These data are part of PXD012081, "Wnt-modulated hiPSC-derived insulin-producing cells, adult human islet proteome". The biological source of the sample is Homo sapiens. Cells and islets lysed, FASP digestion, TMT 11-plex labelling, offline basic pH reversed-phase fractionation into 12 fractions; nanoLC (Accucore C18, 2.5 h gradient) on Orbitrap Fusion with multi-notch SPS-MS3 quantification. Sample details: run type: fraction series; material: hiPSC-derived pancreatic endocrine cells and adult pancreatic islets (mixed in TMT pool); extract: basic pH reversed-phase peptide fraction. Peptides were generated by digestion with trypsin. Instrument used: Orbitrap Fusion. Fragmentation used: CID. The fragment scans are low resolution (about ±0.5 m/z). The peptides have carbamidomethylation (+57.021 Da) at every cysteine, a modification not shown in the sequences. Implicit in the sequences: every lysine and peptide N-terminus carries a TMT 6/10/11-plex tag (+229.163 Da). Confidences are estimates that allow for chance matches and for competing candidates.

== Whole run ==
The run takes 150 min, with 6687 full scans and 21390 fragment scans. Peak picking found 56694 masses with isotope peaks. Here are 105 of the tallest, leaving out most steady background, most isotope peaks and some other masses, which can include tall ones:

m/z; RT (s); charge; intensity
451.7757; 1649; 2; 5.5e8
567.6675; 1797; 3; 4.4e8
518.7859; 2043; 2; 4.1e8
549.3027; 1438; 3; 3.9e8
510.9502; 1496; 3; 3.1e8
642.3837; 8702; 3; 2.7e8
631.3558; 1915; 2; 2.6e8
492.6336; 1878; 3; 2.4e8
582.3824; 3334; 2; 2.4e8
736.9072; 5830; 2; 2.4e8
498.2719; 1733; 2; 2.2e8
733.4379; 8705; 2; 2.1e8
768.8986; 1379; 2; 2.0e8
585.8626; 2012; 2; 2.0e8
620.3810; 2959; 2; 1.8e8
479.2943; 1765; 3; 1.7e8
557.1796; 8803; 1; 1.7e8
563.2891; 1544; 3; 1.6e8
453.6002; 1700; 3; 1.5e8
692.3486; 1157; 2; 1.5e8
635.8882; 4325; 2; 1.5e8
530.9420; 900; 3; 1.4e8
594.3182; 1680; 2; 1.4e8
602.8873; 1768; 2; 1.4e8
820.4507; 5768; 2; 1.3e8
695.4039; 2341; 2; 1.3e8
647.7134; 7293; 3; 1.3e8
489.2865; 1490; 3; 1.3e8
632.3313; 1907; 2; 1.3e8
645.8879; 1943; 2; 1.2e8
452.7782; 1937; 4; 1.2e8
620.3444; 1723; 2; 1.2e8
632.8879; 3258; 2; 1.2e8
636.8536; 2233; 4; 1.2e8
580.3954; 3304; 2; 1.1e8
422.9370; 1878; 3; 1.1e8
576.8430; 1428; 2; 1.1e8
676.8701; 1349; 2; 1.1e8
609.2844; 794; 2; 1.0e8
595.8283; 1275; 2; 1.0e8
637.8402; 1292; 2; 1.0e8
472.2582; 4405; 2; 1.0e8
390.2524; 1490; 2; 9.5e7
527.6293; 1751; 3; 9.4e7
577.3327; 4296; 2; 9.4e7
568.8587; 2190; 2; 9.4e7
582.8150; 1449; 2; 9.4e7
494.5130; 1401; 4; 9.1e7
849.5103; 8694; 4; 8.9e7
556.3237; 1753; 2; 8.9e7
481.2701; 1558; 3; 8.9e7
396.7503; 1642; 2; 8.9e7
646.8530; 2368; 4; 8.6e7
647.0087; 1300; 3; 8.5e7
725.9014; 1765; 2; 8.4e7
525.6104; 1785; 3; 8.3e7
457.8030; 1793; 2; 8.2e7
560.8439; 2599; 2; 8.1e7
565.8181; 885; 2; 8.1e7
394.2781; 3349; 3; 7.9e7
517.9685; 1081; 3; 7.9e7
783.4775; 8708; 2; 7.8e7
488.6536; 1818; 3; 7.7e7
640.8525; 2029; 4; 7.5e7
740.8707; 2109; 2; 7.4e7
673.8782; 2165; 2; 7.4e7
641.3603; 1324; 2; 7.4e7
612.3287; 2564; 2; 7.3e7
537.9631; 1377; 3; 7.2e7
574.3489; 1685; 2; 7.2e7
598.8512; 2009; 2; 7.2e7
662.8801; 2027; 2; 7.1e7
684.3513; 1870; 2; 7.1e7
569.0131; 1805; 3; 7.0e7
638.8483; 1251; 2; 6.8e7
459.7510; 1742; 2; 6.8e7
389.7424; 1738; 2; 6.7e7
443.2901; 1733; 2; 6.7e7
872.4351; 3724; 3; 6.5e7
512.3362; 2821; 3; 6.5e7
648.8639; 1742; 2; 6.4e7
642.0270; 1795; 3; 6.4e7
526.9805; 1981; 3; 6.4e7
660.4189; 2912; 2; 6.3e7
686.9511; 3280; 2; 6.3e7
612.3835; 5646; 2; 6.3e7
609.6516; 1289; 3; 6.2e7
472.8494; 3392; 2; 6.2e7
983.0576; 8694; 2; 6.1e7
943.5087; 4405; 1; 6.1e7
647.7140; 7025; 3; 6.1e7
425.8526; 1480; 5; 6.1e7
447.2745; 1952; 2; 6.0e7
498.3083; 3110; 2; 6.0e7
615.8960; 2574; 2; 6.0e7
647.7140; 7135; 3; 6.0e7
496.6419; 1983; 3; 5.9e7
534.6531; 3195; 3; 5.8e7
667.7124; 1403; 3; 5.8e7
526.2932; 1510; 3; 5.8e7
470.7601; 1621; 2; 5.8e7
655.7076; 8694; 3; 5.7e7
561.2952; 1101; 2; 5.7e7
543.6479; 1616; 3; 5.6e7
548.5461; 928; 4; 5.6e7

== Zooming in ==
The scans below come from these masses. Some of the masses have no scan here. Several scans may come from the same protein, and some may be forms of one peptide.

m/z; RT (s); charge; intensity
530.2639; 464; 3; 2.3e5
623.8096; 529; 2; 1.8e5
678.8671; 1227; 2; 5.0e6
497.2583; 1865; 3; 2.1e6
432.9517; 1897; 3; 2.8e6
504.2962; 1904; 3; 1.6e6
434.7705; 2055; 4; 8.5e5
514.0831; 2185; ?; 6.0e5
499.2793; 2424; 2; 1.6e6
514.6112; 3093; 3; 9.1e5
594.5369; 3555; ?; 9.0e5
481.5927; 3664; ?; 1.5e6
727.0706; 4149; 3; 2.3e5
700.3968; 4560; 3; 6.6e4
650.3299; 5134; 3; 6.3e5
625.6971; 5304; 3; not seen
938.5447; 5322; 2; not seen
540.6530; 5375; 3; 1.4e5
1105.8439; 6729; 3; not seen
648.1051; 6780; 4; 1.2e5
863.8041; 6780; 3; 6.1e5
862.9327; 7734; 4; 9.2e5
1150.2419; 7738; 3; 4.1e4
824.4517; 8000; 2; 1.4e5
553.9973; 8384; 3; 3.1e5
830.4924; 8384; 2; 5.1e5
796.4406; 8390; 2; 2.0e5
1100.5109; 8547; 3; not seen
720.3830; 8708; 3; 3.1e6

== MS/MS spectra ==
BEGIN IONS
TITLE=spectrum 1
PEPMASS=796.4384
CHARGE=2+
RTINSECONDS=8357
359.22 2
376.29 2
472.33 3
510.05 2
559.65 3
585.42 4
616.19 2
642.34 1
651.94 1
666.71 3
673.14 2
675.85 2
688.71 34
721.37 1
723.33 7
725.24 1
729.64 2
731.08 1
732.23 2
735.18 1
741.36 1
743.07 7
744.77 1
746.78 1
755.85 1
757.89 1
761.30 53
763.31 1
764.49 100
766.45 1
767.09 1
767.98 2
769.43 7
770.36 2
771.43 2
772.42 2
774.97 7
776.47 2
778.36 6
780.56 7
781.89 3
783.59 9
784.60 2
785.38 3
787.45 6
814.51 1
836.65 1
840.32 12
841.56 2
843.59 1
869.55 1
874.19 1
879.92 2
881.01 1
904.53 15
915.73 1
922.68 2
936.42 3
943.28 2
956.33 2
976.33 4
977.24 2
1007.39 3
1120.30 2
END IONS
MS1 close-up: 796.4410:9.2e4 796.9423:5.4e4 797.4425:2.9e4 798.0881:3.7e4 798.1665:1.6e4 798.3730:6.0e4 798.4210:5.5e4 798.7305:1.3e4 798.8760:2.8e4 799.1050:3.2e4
Annotation:
ion	m/z
y9	1007.39
b2 +EL	472.33
b3 +I	585.42
b6 +GM(+15.99)D	904.53
y7-H2O	785.38
precursor-H2O²⁺	787.45
Best hit: ELIGM(+15.99)DPVAVFR
Match probability: 90%
Other possibilities: none
Protein: Unconventional myosin-IXb (MYO9B, Q13459)

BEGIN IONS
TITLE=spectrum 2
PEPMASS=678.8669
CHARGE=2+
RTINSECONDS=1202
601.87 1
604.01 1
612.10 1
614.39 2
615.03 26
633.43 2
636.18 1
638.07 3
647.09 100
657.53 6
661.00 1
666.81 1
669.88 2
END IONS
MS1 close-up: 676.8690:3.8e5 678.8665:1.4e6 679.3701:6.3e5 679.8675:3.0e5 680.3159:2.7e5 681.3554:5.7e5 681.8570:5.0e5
Annotation: none made
Best hit: LM(+15.99)M(+15.99)EQSK
Match probability: 60%
Other possibilities: none
Protein: A-kinase anchor protein 8-like (AKAP8L, Q9ULX6), if the peptide is right

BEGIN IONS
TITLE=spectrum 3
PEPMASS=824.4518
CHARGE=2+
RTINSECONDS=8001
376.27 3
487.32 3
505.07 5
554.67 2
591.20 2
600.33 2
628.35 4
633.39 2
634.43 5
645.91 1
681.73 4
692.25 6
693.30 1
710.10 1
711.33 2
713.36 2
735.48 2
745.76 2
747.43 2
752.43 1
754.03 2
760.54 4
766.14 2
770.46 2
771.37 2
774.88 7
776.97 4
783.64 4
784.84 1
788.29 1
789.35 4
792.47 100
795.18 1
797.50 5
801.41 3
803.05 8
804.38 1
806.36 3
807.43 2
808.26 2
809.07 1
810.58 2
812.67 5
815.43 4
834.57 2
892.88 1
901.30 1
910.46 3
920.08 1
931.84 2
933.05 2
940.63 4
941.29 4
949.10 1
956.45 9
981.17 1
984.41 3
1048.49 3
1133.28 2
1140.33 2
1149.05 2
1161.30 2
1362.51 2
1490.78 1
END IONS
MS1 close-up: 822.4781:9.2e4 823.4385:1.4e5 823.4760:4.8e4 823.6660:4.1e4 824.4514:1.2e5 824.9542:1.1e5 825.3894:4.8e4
Annotation:
ion	m/z
y6	692.25
y9 +IQD	1048.49
b2 +QE	487.32
b4 +II	713.36
b6 +QD	956.45
y7-H2O	789.35
precursor-H2O²⁺	815.43
y6 iso1	693.30
Best hit: QEIIQDLASM(+15.99)VR
Match probability: 90%
Other possibilities: none
Protein: Protein argonaute-3 (AGO3, Q9H9G7)

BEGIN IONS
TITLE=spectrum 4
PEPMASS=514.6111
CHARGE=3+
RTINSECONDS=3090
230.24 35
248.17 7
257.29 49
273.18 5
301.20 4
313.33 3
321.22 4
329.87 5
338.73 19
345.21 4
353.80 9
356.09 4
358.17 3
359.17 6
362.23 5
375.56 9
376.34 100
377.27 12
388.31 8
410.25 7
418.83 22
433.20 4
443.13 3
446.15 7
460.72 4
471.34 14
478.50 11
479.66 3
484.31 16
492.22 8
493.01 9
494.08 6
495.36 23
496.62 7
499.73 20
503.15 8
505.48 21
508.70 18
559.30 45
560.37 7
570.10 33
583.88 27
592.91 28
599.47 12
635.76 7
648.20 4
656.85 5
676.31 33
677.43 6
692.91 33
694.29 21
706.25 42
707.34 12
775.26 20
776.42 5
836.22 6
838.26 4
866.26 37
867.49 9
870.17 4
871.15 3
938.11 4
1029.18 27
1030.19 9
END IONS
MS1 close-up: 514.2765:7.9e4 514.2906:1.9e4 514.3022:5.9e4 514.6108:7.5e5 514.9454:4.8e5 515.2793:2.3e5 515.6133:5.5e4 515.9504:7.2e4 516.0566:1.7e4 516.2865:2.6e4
Annotation:
ion	m/z
y1 +K	376.34
y2²⁺ +H	257.29
y3 +Y	676.31
y3²⁺	338.73
y4 +C	836.22
y4²⁺	418.83
y5²⁺ +F	492.22
y7²⁺ +TL	599.47
b2 +DT	446.15
b3 +L	559.30
b4 +F	706.25
b4²⁺	353.80
b5 +C	866.26
b7²⁺ +YH	583.88
y1-H2O	358.17
y1-NH3	359.17
y2-H2O	495.36
precursor-H2O³⁺	508.70
y1 iso1	377.27
b3 iso1	560.37
y3 iso1	677.43
b4 iso1	707.34
Best hit: DTLFCYHK
Match probability: 99%
Other possibilities: none
Protein: RNA cytidine acetyltransferase (NAT10, Q9H0A0)

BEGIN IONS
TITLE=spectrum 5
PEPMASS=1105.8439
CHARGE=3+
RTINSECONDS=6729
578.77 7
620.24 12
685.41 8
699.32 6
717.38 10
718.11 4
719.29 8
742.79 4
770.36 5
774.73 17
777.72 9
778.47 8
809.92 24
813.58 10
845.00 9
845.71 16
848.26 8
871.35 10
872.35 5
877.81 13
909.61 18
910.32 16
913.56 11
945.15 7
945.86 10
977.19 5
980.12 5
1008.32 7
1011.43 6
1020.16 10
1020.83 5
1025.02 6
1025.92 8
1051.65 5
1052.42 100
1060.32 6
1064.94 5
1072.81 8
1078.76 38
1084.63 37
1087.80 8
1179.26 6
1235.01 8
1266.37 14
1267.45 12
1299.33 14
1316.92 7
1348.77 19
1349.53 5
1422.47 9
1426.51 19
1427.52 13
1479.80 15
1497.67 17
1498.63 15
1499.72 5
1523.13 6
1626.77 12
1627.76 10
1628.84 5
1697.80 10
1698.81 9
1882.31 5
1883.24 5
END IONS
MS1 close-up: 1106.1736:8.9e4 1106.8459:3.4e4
Annotation:
ion	m/z
y5	620.24
y6 +V	719.29
y7 +E	848.26
y9 +TE	1078.76
y11 +ST	1266.37
y12 +C	1426.51
y13 +A	1497.67
y14 +E	1626.77
y14²⁺	813.58
y15 +A	1697.80
b4	699.32
b5 +A	770.36
b6 +T	871.35
b10²⁺	717.38
b11²⁺ +N	774.73
b13²⁺ +AA	845.71
b15²⁺ +EA	945.86
b21²⁺	1299.33
b22²⁺ +V	1348.77
b23²⁺ +F	1422.47
b12²⁺ or y21-H2O³⁺	809.92
b14²⁺ or y24-H2O³⁺	910.32
b6 iso1	872.35
y11 iso1	1267.45
y12 iso1	1427.52
y13 iso1	1498.63
y14 iso1	1627.76
y15 iso1	1698.81
Best hit: NIIEATHM(+15.99)YDNAAEACSTTEEVFNSPR
Match probability: 99%
Other possibilities: none
Protein: Rho GTPase-activating protein 35 (ARHGAP35, Q9NRY4)

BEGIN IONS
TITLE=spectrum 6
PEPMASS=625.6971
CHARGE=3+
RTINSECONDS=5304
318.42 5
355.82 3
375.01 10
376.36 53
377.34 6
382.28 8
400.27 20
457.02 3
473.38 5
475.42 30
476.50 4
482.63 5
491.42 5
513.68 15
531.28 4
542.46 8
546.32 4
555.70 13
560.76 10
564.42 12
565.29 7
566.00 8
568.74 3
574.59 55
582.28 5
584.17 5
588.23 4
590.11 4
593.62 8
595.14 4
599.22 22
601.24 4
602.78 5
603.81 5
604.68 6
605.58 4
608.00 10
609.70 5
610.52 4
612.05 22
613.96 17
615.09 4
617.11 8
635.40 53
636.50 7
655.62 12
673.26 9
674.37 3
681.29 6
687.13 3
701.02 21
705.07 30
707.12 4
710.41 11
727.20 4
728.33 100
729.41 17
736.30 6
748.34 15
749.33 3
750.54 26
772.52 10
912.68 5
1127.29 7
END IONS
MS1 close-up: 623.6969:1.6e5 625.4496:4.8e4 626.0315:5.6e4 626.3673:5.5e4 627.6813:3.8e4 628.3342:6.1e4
Annotation:
ion	m/z
y1 +K	376.36
y2 +V	475.42
y3 +C	635.40
y4 +L	748.34
y4²⁺	375.01
y8²⁺	574.59
b3 +QLA	542.46
b5 +SV	728.33
b7 +PS	912.68
b9²⁺ +SQ	564.42
b11²⁺ +LC	701.02
b5-H2O	710.41
b10-H2O²⁺	612.05
b12²⁺ or y12-H2O²⁺	750.54
y1 iso1	377.34
y2 iso1	476.50
y3 iso1	636.50
b5 iso1	729.41
y4 iso1	749.33
Best hit: QLASVPSSQLCVK
Match probability: 99%
Other possibilities: none
Protein: Probable E3 ubiquitin-protein ligase HECTD4 (HECTD4, Q9Y4D8)

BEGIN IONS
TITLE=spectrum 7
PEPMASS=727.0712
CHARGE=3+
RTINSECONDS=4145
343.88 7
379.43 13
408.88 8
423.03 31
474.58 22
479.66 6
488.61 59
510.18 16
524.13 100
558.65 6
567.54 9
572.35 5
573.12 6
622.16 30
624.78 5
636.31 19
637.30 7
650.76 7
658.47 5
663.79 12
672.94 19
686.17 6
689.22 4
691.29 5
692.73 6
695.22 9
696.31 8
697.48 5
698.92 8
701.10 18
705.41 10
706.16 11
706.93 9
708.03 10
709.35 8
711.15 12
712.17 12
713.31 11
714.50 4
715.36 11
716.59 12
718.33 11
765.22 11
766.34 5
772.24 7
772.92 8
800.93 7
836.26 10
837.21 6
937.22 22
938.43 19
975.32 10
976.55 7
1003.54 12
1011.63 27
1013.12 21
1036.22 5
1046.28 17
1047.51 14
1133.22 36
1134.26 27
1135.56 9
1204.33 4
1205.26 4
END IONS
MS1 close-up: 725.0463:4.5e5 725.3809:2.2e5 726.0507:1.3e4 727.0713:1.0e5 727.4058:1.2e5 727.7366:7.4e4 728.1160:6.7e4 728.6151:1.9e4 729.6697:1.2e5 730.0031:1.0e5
Annotation:
ion	m/z
y5	636.31
y6 +E	765.22
y7 +A	836.26
y8 +T	937.22
y9 +V	1036.22
y10 +P	1133.22
y10²⁺	567.54
y11 +A	1204.33
y13²⁺ +SM	712.17
b2 +KV	686.17
b4²⁺ +AS	423.03
b5 +M	975.32
b5²⁺	488.61
b6 +A	1046.28
b6²⁺	524.13
b7²⁺ +P	572.35
b8²⁺ +V	622.16
b10²⁺ +TA	708.03
b11²⁺ +E	772.24
b12²⁺ +G	800.93
b10-H2O²⁺	698.92
y5 iso1	637.30
y6 iso1	766.34
y7 iso1	837.21
y10 iso1	1134.26
Best hit: KVASMAPVTAEGFQER
Match probability: 99%
Other possibilities: none
Protein: Cytoplasmic 60S subunit biogenesis factor ZNF622 (ZNF622, Q969S3)

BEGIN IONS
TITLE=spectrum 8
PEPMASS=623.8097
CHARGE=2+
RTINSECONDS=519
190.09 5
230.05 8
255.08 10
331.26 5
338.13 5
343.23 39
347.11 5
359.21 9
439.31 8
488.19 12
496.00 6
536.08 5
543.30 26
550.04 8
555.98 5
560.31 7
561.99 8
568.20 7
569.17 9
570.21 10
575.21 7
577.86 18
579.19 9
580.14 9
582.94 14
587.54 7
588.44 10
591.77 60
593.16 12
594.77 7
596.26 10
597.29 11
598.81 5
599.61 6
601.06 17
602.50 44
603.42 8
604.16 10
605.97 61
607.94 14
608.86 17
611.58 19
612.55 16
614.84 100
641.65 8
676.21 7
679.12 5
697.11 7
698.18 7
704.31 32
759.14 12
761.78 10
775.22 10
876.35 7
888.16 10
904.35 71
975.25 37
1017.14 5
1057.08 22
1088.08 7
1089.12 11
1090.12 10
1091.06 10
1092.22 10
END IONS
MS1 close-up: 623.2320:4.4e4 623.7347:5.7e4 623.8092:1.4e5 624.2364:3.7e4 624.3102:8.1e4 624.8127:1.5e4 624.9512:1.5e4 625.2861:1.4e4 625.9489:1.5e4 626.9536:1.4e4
Annotation:
ion	m/z
y3 +APR	343.23
y5 +AE	543.30
y7 +SE	759.14
y8 +E	888.16
b1 +E	359.21
b2 +E	488.19
b3 +S	575.21
b4 +E	704.31
b5 +A	775.22
b6 +E	904.35
b7 +A	975.25
y2-NH3	255.08
a1	331.26
a4	676.21
a6	876.35
precursor-H2O²⁺	614.84
Best hit: EESEAEAPR
Match probability: 99%
Other possibilities: none
Protein: Nestin (NES, P48681)

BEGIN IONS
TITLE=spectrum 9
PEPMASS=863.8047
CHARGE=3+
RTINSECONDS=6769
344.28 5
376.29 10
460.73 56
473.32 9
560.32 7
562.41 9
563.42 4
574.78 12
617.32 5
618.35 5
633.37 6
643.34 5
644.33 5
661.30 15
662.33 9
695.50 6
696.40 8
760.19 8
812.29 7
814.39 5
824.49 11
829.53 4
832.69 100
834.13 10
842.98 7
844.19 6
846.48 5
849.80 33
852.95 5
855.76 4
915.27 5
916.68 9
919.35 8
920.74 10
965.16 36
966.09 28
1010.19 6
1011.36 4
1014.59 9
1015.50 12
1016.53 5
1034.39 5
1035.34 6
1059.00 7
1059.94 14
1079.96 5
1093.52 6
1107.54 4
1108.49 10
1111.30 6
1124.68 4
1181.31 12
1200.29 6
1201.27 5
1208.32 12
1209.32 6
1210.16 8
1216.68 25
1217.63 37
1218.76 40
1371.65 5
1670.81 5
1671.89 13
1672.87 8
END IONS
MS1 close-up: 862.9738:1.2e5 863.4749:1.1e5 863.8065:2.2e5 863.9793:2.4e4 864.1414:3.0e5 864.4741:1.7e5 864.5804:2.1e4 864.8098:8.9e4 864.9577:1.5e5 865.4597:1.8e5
Annotation:
ion	m/z
y1 +K	376.29
y2 +W	562.41
y3²⁺ +K	460.73
y5²⁺ +LD	574.78
y7²⁺ +LE	695.50
y8²⁺ +E	760.19
y9²⁺ +E	824.49
y11²⁺ +PS	916.68
y12²⁺ +P	965.16
y13²⁺ +T	1015.50
y14²⁺ +S	1059.00
b1 +N	344.28
b2 +E	473.32
b3 +S	560.32
b4 +T	661.30
b13	1670.81
b14²⁺ +K	1014.59
b15²⁺ +W	1107.54
b4-H2O	643.34
a4	633.37
y2 iso1	563.42
Best hit: NESTPPSEELELDKWK
Match probability: 99%
Other possibilities: none
Protein: tRNA methyltransferase 10 homolog C (TRMT10C, Q7L0Y3)

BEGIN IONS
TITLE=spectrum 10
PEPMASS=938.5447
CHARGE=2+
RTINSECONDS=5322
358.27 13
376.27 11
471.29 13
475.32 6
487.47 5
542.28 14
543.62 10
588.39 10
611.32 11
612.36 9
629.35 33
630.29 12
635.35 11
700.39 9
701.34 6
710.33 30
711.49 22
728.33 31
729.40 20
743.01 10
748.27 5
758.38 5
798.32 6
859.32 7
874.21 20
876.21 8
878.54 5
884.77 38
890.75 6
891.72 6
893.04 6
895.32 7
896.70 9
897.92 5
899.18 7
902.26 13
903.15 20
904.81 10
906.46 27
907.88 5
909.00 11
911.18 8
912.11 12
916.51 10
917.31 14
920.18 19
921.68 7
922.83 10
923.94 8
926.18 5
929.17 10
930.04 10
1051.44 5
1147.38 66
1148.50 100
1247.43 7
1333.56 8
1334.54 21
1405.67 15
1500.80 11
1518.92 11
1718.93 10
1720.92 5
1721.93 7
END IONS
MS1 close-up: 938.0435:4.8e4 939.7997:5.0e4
Annotation:
ion	m/z
y1 +K	376.27
y2 +V	475.32
y3 +C	635.35
y4 +L	748.27
y8	1147.38
y10 +SV	1333.56
b2 +QL	471.29
b3 +A	542.28
b4 +S	629.35
b5 +V	728.33
y5-NH3	859.32
y12-NH3	1500.80
b4-H2O	611.32
b5-H2O	710.33
b7-NH3	895.32
a5	700.39
b1 or y1-H2O	358.27
precursor-H2O²⁺	929.17
b4 iso1	630.29
Best hit: QLASVPSSQLCVK as its M+1 isotope
Match probability: 95%
Other possibilities: none
Protein: Probable E3 ubiquitin-protein ligase HECTD4 (HECTD4, Q9Y4D8)

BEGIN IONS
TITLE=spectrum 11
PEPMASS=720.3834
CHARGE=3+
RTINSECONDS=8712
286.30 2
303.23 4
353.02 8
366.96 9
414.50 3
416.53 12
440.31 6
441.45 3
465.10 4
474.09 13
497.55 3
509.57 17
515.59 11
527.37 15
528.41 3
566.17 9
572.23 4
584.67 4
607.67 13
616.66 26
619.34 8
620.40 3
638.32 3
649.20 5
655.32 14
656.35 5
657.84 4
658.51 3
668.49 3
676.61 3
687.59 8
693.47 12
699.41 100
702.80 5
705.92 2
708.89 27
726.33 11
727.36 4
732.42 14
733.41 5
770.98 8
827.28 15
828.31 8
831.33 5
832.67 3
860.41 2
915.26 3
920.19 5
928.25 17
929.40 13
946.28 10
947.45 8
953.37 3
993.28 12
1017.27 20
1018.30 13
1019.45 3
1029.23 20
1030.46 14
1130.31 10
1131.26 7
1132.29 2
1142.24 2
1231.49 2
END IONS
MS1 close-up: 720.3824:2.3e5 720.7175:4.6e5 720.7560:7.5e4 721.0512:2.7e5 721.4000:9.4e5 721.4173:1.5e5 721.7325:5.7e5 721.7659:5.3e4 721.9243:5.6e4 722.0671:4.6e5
Annotation:
ion	m/z
y5	655.32
y6 +A	726.33
y7 +T	827.28
y9 +TT	1029.23
y9²⁺	515.59
y14²⁺	770.98
b3 +IM(+15.99)E	619.34
b4 +I	732.42
b5 +V	831.33
b6 +D	946.28
b7 +A	1017.27
b8 +I	1130.31
b8²⁺	566.17
b9 +T	1231.49
b9²⁺	616.66
b14²⁺	860.41
b16²⁺ +HQ	993.28
y8 or b6-H2O	928.25
b3 iso1	620.40
y5 iso1	656.35
y6 iso1	727.36
b4 iso1	733.41
y7 iso1	828.31
b6 iso1	947.45
b7 iso1	1018.30
b8 iso1	1131.26
Best hit: IM(+15.99)EIVDAITTTAQSHQR
Match probability: 90%
Other possibilities: IM(+15.99)EVIDAITTTAQSHQR - 5%
More than one sequence is compatible with the scan.
Protein: ATP-dependent 6-phosphofructokinase, muscle type (PFKM, P08237)

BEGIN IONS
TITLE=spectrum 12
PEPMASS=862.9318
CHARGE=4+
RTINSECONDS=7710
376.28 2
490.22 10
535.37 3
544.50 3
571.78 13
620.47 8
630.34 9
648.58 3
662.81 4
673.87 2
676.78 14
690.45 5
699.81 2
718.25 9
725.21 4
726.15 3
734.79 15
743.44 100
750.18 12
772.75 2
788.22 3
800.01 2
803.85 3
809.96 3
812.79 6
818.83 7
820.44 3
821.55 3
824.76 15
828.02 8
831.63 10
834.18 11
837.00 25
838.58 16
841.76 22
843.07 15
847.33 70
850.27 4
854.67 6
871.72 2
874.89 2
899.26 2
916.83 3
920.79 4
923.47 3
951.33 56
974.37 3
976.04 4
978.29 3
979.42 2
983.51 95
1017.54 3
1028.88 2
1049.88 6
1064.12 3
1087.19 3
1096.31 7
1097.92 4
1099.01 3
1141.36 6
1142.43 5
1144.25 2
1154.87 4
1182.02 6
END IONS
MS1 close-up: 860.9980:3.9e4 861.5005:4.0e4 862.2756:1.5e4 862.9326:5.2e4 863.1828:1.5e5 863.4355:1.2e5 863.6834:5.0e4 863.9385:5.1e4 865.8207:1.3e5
Annotation:
ion	m/z
y6	837.00
b2 +YK	750.18
b4 +VE	978.29
b5 +Y	1141.36
b7²⁺ +PI	676.78
b9²⁺ +M(+15.99)Y	831.63
y14-H2O²⁺	841.76
b5 iso1	1142.43
Best hit: YKVEYPIM(+15.99)YSTDPENGHIFNCIQR
Match probability: 99%
Other possibilities: none
Protein: Glutathione S-transferase 3, mitochondrial (MGST3, O14880)

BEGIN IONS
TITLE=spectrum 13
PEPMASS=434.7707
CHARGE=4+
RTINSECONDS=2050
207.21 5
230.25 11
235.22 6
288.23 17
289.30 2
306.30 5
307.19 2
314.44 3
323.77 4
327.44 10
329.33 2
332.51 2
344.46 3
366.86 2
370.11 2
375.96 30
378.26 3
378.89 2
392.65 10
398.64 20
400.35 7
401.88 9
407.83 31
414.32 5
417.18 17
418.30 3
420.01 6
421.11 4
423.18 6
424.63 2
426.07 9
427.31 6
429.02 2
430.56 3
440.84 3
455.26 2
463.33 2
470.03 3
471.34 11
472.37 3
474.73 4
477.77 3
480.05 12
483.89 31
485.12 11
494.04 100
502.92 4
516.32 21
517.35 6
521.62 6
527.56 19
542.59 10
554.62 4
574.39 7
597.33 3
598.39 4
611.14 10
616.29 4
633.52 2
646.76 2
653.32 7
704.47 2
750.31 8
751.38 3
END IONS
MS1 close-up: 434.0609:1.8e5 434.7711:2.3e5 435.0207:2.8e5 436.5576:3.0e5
Annotation:
ion	m/z
y2 +IR	288.23
y3 +E	417.18
y4 +V	516.32
y5 +H	653.32
y5²⁺	327.44
y6 +P	750.31
y6²⁺	375.96
b1 +V	329.33
b3 +AA	471.34
b6²⁺ +ASK	494.04
b7²⁺ +P	542.59
b8²⁺ +H	611.14
b8³⁺	407.83
b10³⁺ +VE	483.89
y3 iso1	418.30
b3 iso1	472.37
y4 iso1	517.35
y6 iso1	751.38
Best hit: VAAASKPHVEIR
Match probability: 99%
Other possibilities: none
Protein: Cellular retinoic acid-binding protein 1 (CRABP1, P29762)

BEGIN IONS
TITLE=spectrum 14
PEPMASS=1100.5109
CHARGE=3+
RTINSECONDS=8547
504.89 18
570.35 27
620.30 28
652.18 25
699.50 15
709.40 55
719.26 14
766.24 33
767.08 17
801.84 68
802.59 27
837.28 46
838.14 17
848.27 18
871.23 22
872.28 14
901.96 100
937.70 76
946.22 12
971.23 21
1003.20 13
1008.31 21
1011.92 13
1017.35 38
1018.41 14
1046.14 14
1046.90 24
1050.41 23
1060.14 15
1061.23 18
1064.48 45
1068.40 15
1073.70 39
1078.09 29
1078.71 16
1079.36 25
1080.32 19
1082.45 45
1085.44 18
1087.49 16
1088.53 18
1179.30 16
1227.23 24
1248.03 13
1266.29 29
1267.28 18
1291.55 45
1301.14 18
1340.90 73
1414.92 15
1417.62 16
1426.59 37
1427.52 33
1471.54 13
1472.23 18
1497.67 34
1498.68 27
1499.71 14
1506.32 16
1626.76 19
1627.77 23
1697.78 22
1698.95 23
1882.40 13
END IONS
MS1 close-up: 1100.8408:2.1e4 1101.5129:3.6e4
Relative to scan 5, this peptide measures about 16.00 Da lighter. The peaks in common include that scan's b4, y5, y6, y7, y12, y13, y14 and y15. Shifted by that mass, divided by the ion's charge: scan 5's b10²⁺ to 709.40, b11²⁺ to 766.24, b13²⁺ to 837.28, b15²⁺ to 937.70, b21²⁺ to 1291.55.
Annotation:
ion	m/z
y5	620.30
y6 +V	719.26
y7 +E	848.27
y12	1426.59
y13 +A	1497.67
y14 +E	1626.76
y15 +A	1697.78
y23²⁺	1301.14
b3 +NII	570.35
b4 +E	699.50
b7²⁺ +ATH	504.89
b10 +MYD	1417.62
b10²⁺	709.40
b11²⁺ +N	766.24
b12²⁺ +A	801.84
b13²⁺ +A	837.28
b14²⁺ +E	901.96
b15²⁺ +A	937.70
b16²⁺ +C	1017.35
b17²⁺ +S	1061.23
b21²⁺	1291.55
b22²⁺ +V	1340.90
b24²⁺ +FN	1471.54
y12 iso1	1427.52
y13 iso1	1498.68
y14 iso1	1627.77
y15 iso1	1698.95
Best hit: NIIEATHMYDNAAEACSTTEEVFNSPR
Match probability: 99%
Other possibilities: none
Protein: Rho GTPase-activating protein 35 (ARHGAP35, Q9NRY4)

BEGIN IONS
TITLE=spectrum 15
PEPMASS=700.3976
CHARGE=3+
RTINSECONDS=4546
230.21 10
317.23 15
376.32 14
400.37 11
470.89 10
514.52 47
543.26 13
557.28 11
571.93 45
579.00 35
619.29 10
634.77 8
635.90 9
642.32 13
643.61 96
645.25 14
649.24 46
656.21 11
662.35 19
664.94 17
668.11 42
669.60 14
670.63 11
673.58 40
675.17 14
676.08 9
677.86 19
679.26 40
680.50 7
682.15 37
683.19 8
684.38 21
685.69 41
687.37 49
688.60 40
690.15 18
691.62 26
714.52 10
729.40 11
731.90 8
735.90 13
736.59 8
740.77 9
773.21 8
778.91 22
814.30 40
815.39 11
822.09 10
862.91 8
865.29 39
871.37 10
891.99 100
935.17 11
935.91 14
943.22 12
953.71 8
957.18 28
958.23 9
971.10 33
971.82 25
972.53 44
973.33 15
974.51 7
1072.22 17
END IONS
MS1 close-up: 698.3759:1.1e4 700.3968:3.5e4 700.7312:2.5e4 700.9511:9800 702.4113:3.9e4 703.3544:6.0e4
Annotation:
ion	m/z
y1 +K	376.32
y4 +PLT	687.37
y7²⁺ +ALR	514.52
y8²⁺ +E	579.00
y9²⁺ +E	643.61
y11²⁺ +GD	729.40
y12²⁺ +V	778.91
y14²⁺ +PE	891.99
b1 +S	317.23
b3 +PE	543.26
b4 +V	642.32
b6 +GD	814.30
b14²⁺	862.91
b6 iso1	815.39
Best hit: SPEVGDEEALRPLTK
Match probability: 99%
Other possibilities: none
Protein: Nestin (NES, P48681)

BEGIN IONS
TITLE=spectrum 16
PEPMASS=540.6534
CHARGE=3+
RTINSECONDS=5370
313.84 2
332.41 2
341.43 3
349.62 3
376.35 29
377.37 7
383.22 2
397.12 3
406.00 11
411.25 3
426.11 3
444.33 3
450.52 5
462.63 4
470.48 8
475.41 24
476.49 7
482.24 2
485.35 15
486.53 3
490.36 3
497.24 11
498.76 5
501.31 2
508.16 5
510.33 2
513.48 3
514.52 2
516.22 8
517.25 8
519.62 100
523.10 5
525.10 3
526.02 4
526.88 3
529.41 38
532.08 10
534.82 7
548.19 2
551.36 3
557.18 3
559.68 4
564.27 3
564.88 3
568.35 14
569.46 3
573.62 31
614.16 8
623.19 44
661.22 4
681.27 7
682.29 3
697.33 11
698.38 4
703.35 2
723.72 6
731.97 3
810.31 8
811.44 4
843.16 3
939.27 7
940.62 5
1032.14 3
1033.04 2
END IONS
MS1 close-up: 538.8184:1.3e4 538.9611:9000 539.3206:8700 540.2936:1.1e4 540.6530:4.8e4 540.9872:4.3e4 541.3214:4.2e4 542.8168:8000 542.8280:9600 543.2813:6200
Annotation:
ion	m/z
y1 +K	376.35
y2 +V	475.41
y4 +DL	703.35
y7²⁺ +STM(+15.99)	519.62
y8²⁺ +P	568.35
b3 +VGV	485.35
b9²⁺	573.62
b10²⁺ +V	623.19
y1 iso1	377.37
b3 iso1	486.53
Best hit: VGVPSTM(+15.99)DLVK
Match probability: 99%
Other possibilities: none
Protein: ATP-dependent RNA helicase DDX50 (DDX50, Q9BQ39)

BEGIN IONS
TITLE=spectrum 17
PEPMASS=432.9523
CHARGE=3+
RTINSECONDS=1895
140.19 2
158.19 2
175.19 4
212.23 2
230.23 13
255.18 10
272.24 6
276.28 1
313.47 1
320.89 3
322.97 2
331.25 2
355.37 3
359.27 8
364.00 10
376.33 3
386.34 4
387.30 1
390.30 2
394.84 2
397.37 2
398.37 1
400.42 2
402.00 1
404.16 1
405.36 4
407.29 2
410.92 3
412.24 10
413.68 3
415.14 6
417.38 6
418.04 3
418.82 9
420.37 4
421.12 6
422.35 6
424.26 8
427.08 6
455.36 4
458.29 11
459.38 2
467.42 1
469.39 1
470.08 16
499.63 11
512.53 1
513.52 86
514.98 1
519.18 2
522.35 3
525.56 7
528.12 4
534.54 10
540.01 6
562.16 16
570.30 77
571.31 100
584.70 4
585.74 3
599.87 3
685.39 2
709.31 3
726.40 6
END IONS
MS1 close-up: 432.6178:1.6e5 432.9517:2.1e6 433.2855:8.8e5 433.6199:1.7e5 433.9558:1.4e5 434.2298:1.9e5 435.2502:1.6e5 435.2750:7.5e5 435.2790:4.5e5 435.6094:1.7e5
Annotation:
ion	m/z
y1 +R	175.19
y3 +AL	359.27
y4 +V	458.29
y5 +L	571.31
b1 +R	386.34
b3 +PS	570.30
b4 +R	726.40
b5²⁺ +L	420.37
b6²⁺ +V	470.08
b8²⁺ +AL	562.16
a2	455.36
b4²⁺ or y6²⁺	364.00
b1 iso1	387.30
y4 iso1	459.38
Best hit: RPSRLVALR
Match probability: 95%
Other possibilities: none
Protein: Beta-1 adrenergic receptor (ADRB1, P08588)

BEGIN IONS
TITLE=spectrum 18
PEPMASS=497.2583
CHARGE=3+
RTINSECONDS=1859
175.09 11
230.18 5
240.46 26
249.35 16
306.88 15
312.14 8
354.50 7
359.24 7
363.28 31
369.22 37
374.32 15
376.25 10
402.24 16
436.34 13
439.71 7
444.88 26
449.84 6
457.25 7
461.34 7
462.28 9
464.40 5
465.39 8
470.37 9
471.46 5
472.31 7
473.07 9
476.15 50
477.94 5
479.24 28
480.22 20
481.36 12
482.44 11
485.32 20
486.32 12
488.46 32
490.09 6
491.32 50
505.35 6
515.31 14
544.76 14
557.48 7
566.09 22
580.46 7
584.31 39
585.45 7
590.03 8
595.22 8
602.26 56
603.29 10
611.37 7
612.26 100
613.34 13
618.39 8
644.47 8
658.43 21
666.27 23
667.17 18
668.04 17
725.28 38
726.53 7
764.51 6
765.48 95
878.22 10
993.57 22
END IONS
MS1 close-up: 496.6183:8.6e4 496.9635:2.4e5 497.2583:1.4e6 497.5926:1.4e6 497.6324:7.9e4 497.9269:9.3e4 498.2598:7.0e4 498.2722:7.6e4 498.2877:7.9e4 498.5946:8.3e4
Annotation:
ion	m/z
y1 +R	175.09
y2 +H	312.14
y3 +G	369.22
y4²⁺ +Q	249.35
y5 +D	612.26
y5²⁺	306.88
y6 +L	725.28
y6²⁺	363.28
y7²⁺ +Y	444.88
y8²⁺ +S	488.46
y9²⁺ +L	544.76
b2 +GD	402.24
b3 +L	515.31
b5 +SY	765.48
b6²⁺ +L	439.71
b7 +D	993.57
b9²⁺ +QG	590.03
b10²⁺ +H	658.43
b4-H2O	584.31
b5-H2O²⁺ or a2	374.32
y4-H2O or y8-H2O²⁺	479.24
y10²⁺ or b4	602.26
precursor-H2O³⁺	491.32
b4-H2O iso1	585.45
y5 iso1	613.34
Best hit: GDLSYLDQGHR
Match probability: 99%
Other possibilities: none
Protein: Rho GTPase-activating protein 35 (ARHGAP35, Q9NRY4)

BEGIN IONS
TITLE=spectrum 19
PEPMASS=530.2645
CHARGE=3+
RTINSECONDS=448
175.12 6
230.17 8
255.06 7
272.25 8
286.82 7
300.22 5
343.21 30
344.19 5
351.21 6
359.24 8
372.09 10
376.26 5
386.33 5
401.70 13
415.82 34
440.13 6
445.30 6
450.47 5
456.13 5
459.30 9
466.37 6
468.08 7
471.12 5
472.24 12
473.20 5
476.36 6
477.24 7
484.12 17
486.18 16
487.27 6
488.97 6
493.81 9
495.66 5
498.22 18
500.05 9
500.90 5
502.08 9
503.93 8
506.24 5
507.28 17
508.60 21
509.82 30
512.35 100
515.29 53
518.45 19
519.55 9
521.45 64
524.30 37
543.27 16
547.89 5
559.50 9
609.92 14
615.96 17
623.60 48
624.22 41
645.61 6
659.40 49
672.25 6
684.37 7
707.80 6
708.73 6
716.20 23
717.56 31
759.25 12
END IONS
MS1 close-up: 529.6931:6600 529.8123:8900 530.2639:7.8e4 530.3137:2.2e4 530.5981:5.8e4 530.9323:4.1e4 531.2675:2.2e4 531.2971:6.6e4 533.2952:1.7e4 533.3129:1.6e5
Against scan 8, the neutral mass is about 342.17 Da heavier. Recurring here: scan 8's b1, y3, y5 and y7.
Annotation:
ion	m/z
y1 +R	175.12
y3 +AP	343.21
y4 +E	472.24
y5 +A	543.27
y6 +E	672.25
y7 +S	759.25
y11²⁺	615.96
b1 +E	359.24
b4²⁺ +GRE	351.21
b5²⁺ +E	415.82
b6²⁺ +S	459.30
b8²⁺ +EA	559.50
b9²⁺ +E	623.60
b10²⁺ +A	659.40
b11²⁺ +P	707.80
b4-NH3	684.37
y2 or y5²⁺	272.25
y4 iso1	473.20
Best hit: EGREESEAEAPR
Match probability: 99%
Other possibilities: none
Protein: Nestin (NES, P48681)

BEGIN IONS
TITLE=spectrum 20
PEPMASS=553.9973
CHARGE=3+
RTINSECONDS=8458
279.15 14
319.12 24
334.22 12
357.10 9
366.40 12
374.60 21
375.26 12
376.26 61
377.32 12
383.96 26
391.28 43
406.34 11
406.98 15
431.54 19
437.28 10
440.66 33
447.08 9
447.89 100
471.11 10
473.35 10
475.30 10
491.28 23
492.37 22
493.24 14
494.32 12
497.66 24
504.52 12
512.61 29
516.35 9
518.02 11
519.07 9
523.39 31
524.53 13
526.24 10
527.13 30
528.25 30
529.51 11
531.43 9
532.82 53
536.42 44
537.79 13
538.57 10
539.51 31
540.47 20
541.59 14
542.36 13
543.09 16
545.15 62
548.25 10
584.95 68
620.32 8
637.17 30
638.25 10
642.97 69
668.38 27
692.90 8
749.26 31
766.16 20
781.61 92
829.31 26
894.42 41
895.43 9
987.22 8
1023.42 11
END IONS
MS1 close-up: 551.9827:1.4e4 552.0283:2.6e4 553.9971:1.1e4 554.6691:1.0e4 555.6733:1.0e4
Annotation:
ion	m/z
y1 +K	376.26
y2 +M(+15.99)	523.39
y3 +N	637.17
y5²⁺ +IE	440.66
b4	668.38
b5 +L	781.61
b5²⁺	391.28
b6 +I	894.42
b6²⁺	447.89
b7²⁺ +E	512.61
b9²⁺ +NM(+15.99)	642.97
y3-NH3	620.32
a3	527.13
precursor-H2O³⁺	548.25
y1 iso1	377.32
y2 iso1	524.53
y3 iso1	638.25
b6 iso1	895.43
Best hit: DLPLLIENM(+15.99)K
Match probability: 99%
Other possibilities: none
Protein: Anterior gradient protein 3 (AGR3, Q8TD06)

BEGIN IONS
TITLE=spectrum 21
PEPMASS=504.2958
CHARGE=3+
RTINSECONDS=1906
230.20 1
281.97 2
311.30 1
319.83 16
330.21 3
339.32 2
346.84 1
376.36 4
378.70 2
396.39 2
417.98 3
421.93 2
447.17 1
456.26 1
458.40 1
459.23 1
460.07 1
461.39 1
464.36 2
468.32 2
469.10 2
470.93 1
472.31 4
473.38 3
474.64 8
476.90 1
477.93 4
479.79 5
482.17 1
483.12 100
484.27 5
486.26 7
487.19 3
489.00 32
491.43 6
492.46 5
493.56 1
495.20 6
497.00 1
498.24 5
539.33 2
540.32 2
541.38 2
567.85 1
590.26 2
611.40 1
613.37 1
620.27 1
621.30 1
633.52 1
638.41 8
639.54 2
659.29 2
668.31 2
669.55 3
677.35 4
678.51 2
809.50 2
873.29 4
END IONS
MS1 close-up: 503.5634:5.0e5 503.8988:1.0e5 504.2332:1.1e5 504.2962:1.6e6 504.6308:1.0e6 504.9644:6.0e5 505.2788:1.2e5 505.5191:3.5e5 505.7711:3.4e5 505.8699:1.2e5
Annotation:
ion	m/z
y4	541.38
y5 +P	638.41
y5²⁺	319.83
y7²⁺ +PV	417.98
b4	677.35
b4-H2O	659.29
y5 iso1	639.54
b4 iso1	678.51
Best hit: M(+15.99)NVSPVPPLRR
Match probability: 99%
Other possibilities: none
Protein: Histone-lysine N-methyltransferase KMT5C (KMT5C, Q86Y97)

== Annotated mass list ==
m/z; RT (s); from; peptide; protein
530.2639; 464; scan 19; EGREESEAEAPR; NES
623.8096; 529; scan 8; EESEAEAPR; NES
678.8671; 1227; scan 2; LM(+15.99)M(+15.99)EQSK (uncertain); AKAP8L, if the peptide is right
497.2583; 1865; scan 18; GDLSYLDQGHR; ARHGAP35
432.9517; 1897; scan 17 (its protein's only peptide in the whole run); RPSRLVALR; ADRB1 (rests on one peptide)
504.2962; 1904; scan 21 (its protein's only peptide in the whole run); M(+15.99)NVSPVPPLRR; KMT5C (rests on one peptide)
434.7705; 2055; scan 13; VAAASKPHVEIR; CRABP1
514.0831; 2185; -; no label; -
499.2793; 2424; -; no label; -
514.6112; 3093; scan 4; DTLFCYHK; NAT10
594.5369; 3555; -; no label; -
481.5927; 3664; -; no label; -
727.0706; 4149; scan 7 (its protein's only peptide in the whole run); KVASMAPVTAEGFQER; ZNF622 (rests on one peptide)
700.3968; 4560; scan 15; SPEVGDEEALRPLTK; NES
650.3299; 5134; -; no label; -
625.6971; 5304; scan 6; QLASVPSSQLCVK; HECTD4
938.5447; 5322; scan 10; QLASVPSSQLCVK as its M+1 isotope; HECTD4
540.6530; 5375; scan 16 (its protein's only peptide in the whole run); VGVPSTM(+15.99)DLVK; DDX50 (rests on one peptide)
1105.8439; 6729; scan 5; NIIEATHM(+15.99)YDNAAEACSTTEEVFNSPR; ARHGAP35
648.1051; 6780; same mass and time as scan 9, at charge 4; NESTPPSEELELDKWK; TRMT10C
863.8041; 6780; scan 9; NESTPPSEELELDKWK; TRMT10C
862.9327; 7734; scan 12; YKVEYPIM(+15.99)YSTDPENGHIFNCIQR; MGST3
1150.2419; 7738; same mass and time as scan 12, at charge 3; YKVEYPIM(+15.99)YSTDPENGHIFNCIQR; MGST3
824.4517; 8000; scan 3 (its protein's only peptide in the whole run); QEIIQDLASM(+15.99)VR; AGO3 (rests on one peptide)
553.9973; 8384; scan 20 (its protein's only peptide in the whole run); DLPLLIENM(+15.99)K; AGR3 (rests on one peptide)
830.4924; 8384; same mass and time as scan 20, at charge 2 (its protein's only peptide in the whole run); DLPLLIENM(+15.99)K; AGR3 (rests on one peptide)
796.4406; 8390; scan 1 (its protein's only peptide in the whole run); ELIGM(+15.99)DPVAVFR; MYO9B (rests on one peptide)
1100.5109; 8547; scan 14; NIIEATHMYDNAAEACSTTEEVFNSPR; ARHGAP35
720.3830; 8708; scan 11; IM(+15.99)EIVDAITTTAQSHQR; PFKM

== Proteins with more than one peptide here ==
- Scans 5, 14 and 18: 2 peptides of Rho GTPase-activating protein 35 (ARHGAP35, Q9NRY4). These scans cover residues 946-972 and 1054-1064 of its 1499 residues.
- Scans 8, 15 and 19: 3 peptides of Nestin (NES, P48681). These scans cover residues 680-694 and 1170-1181 of its 1621 residues.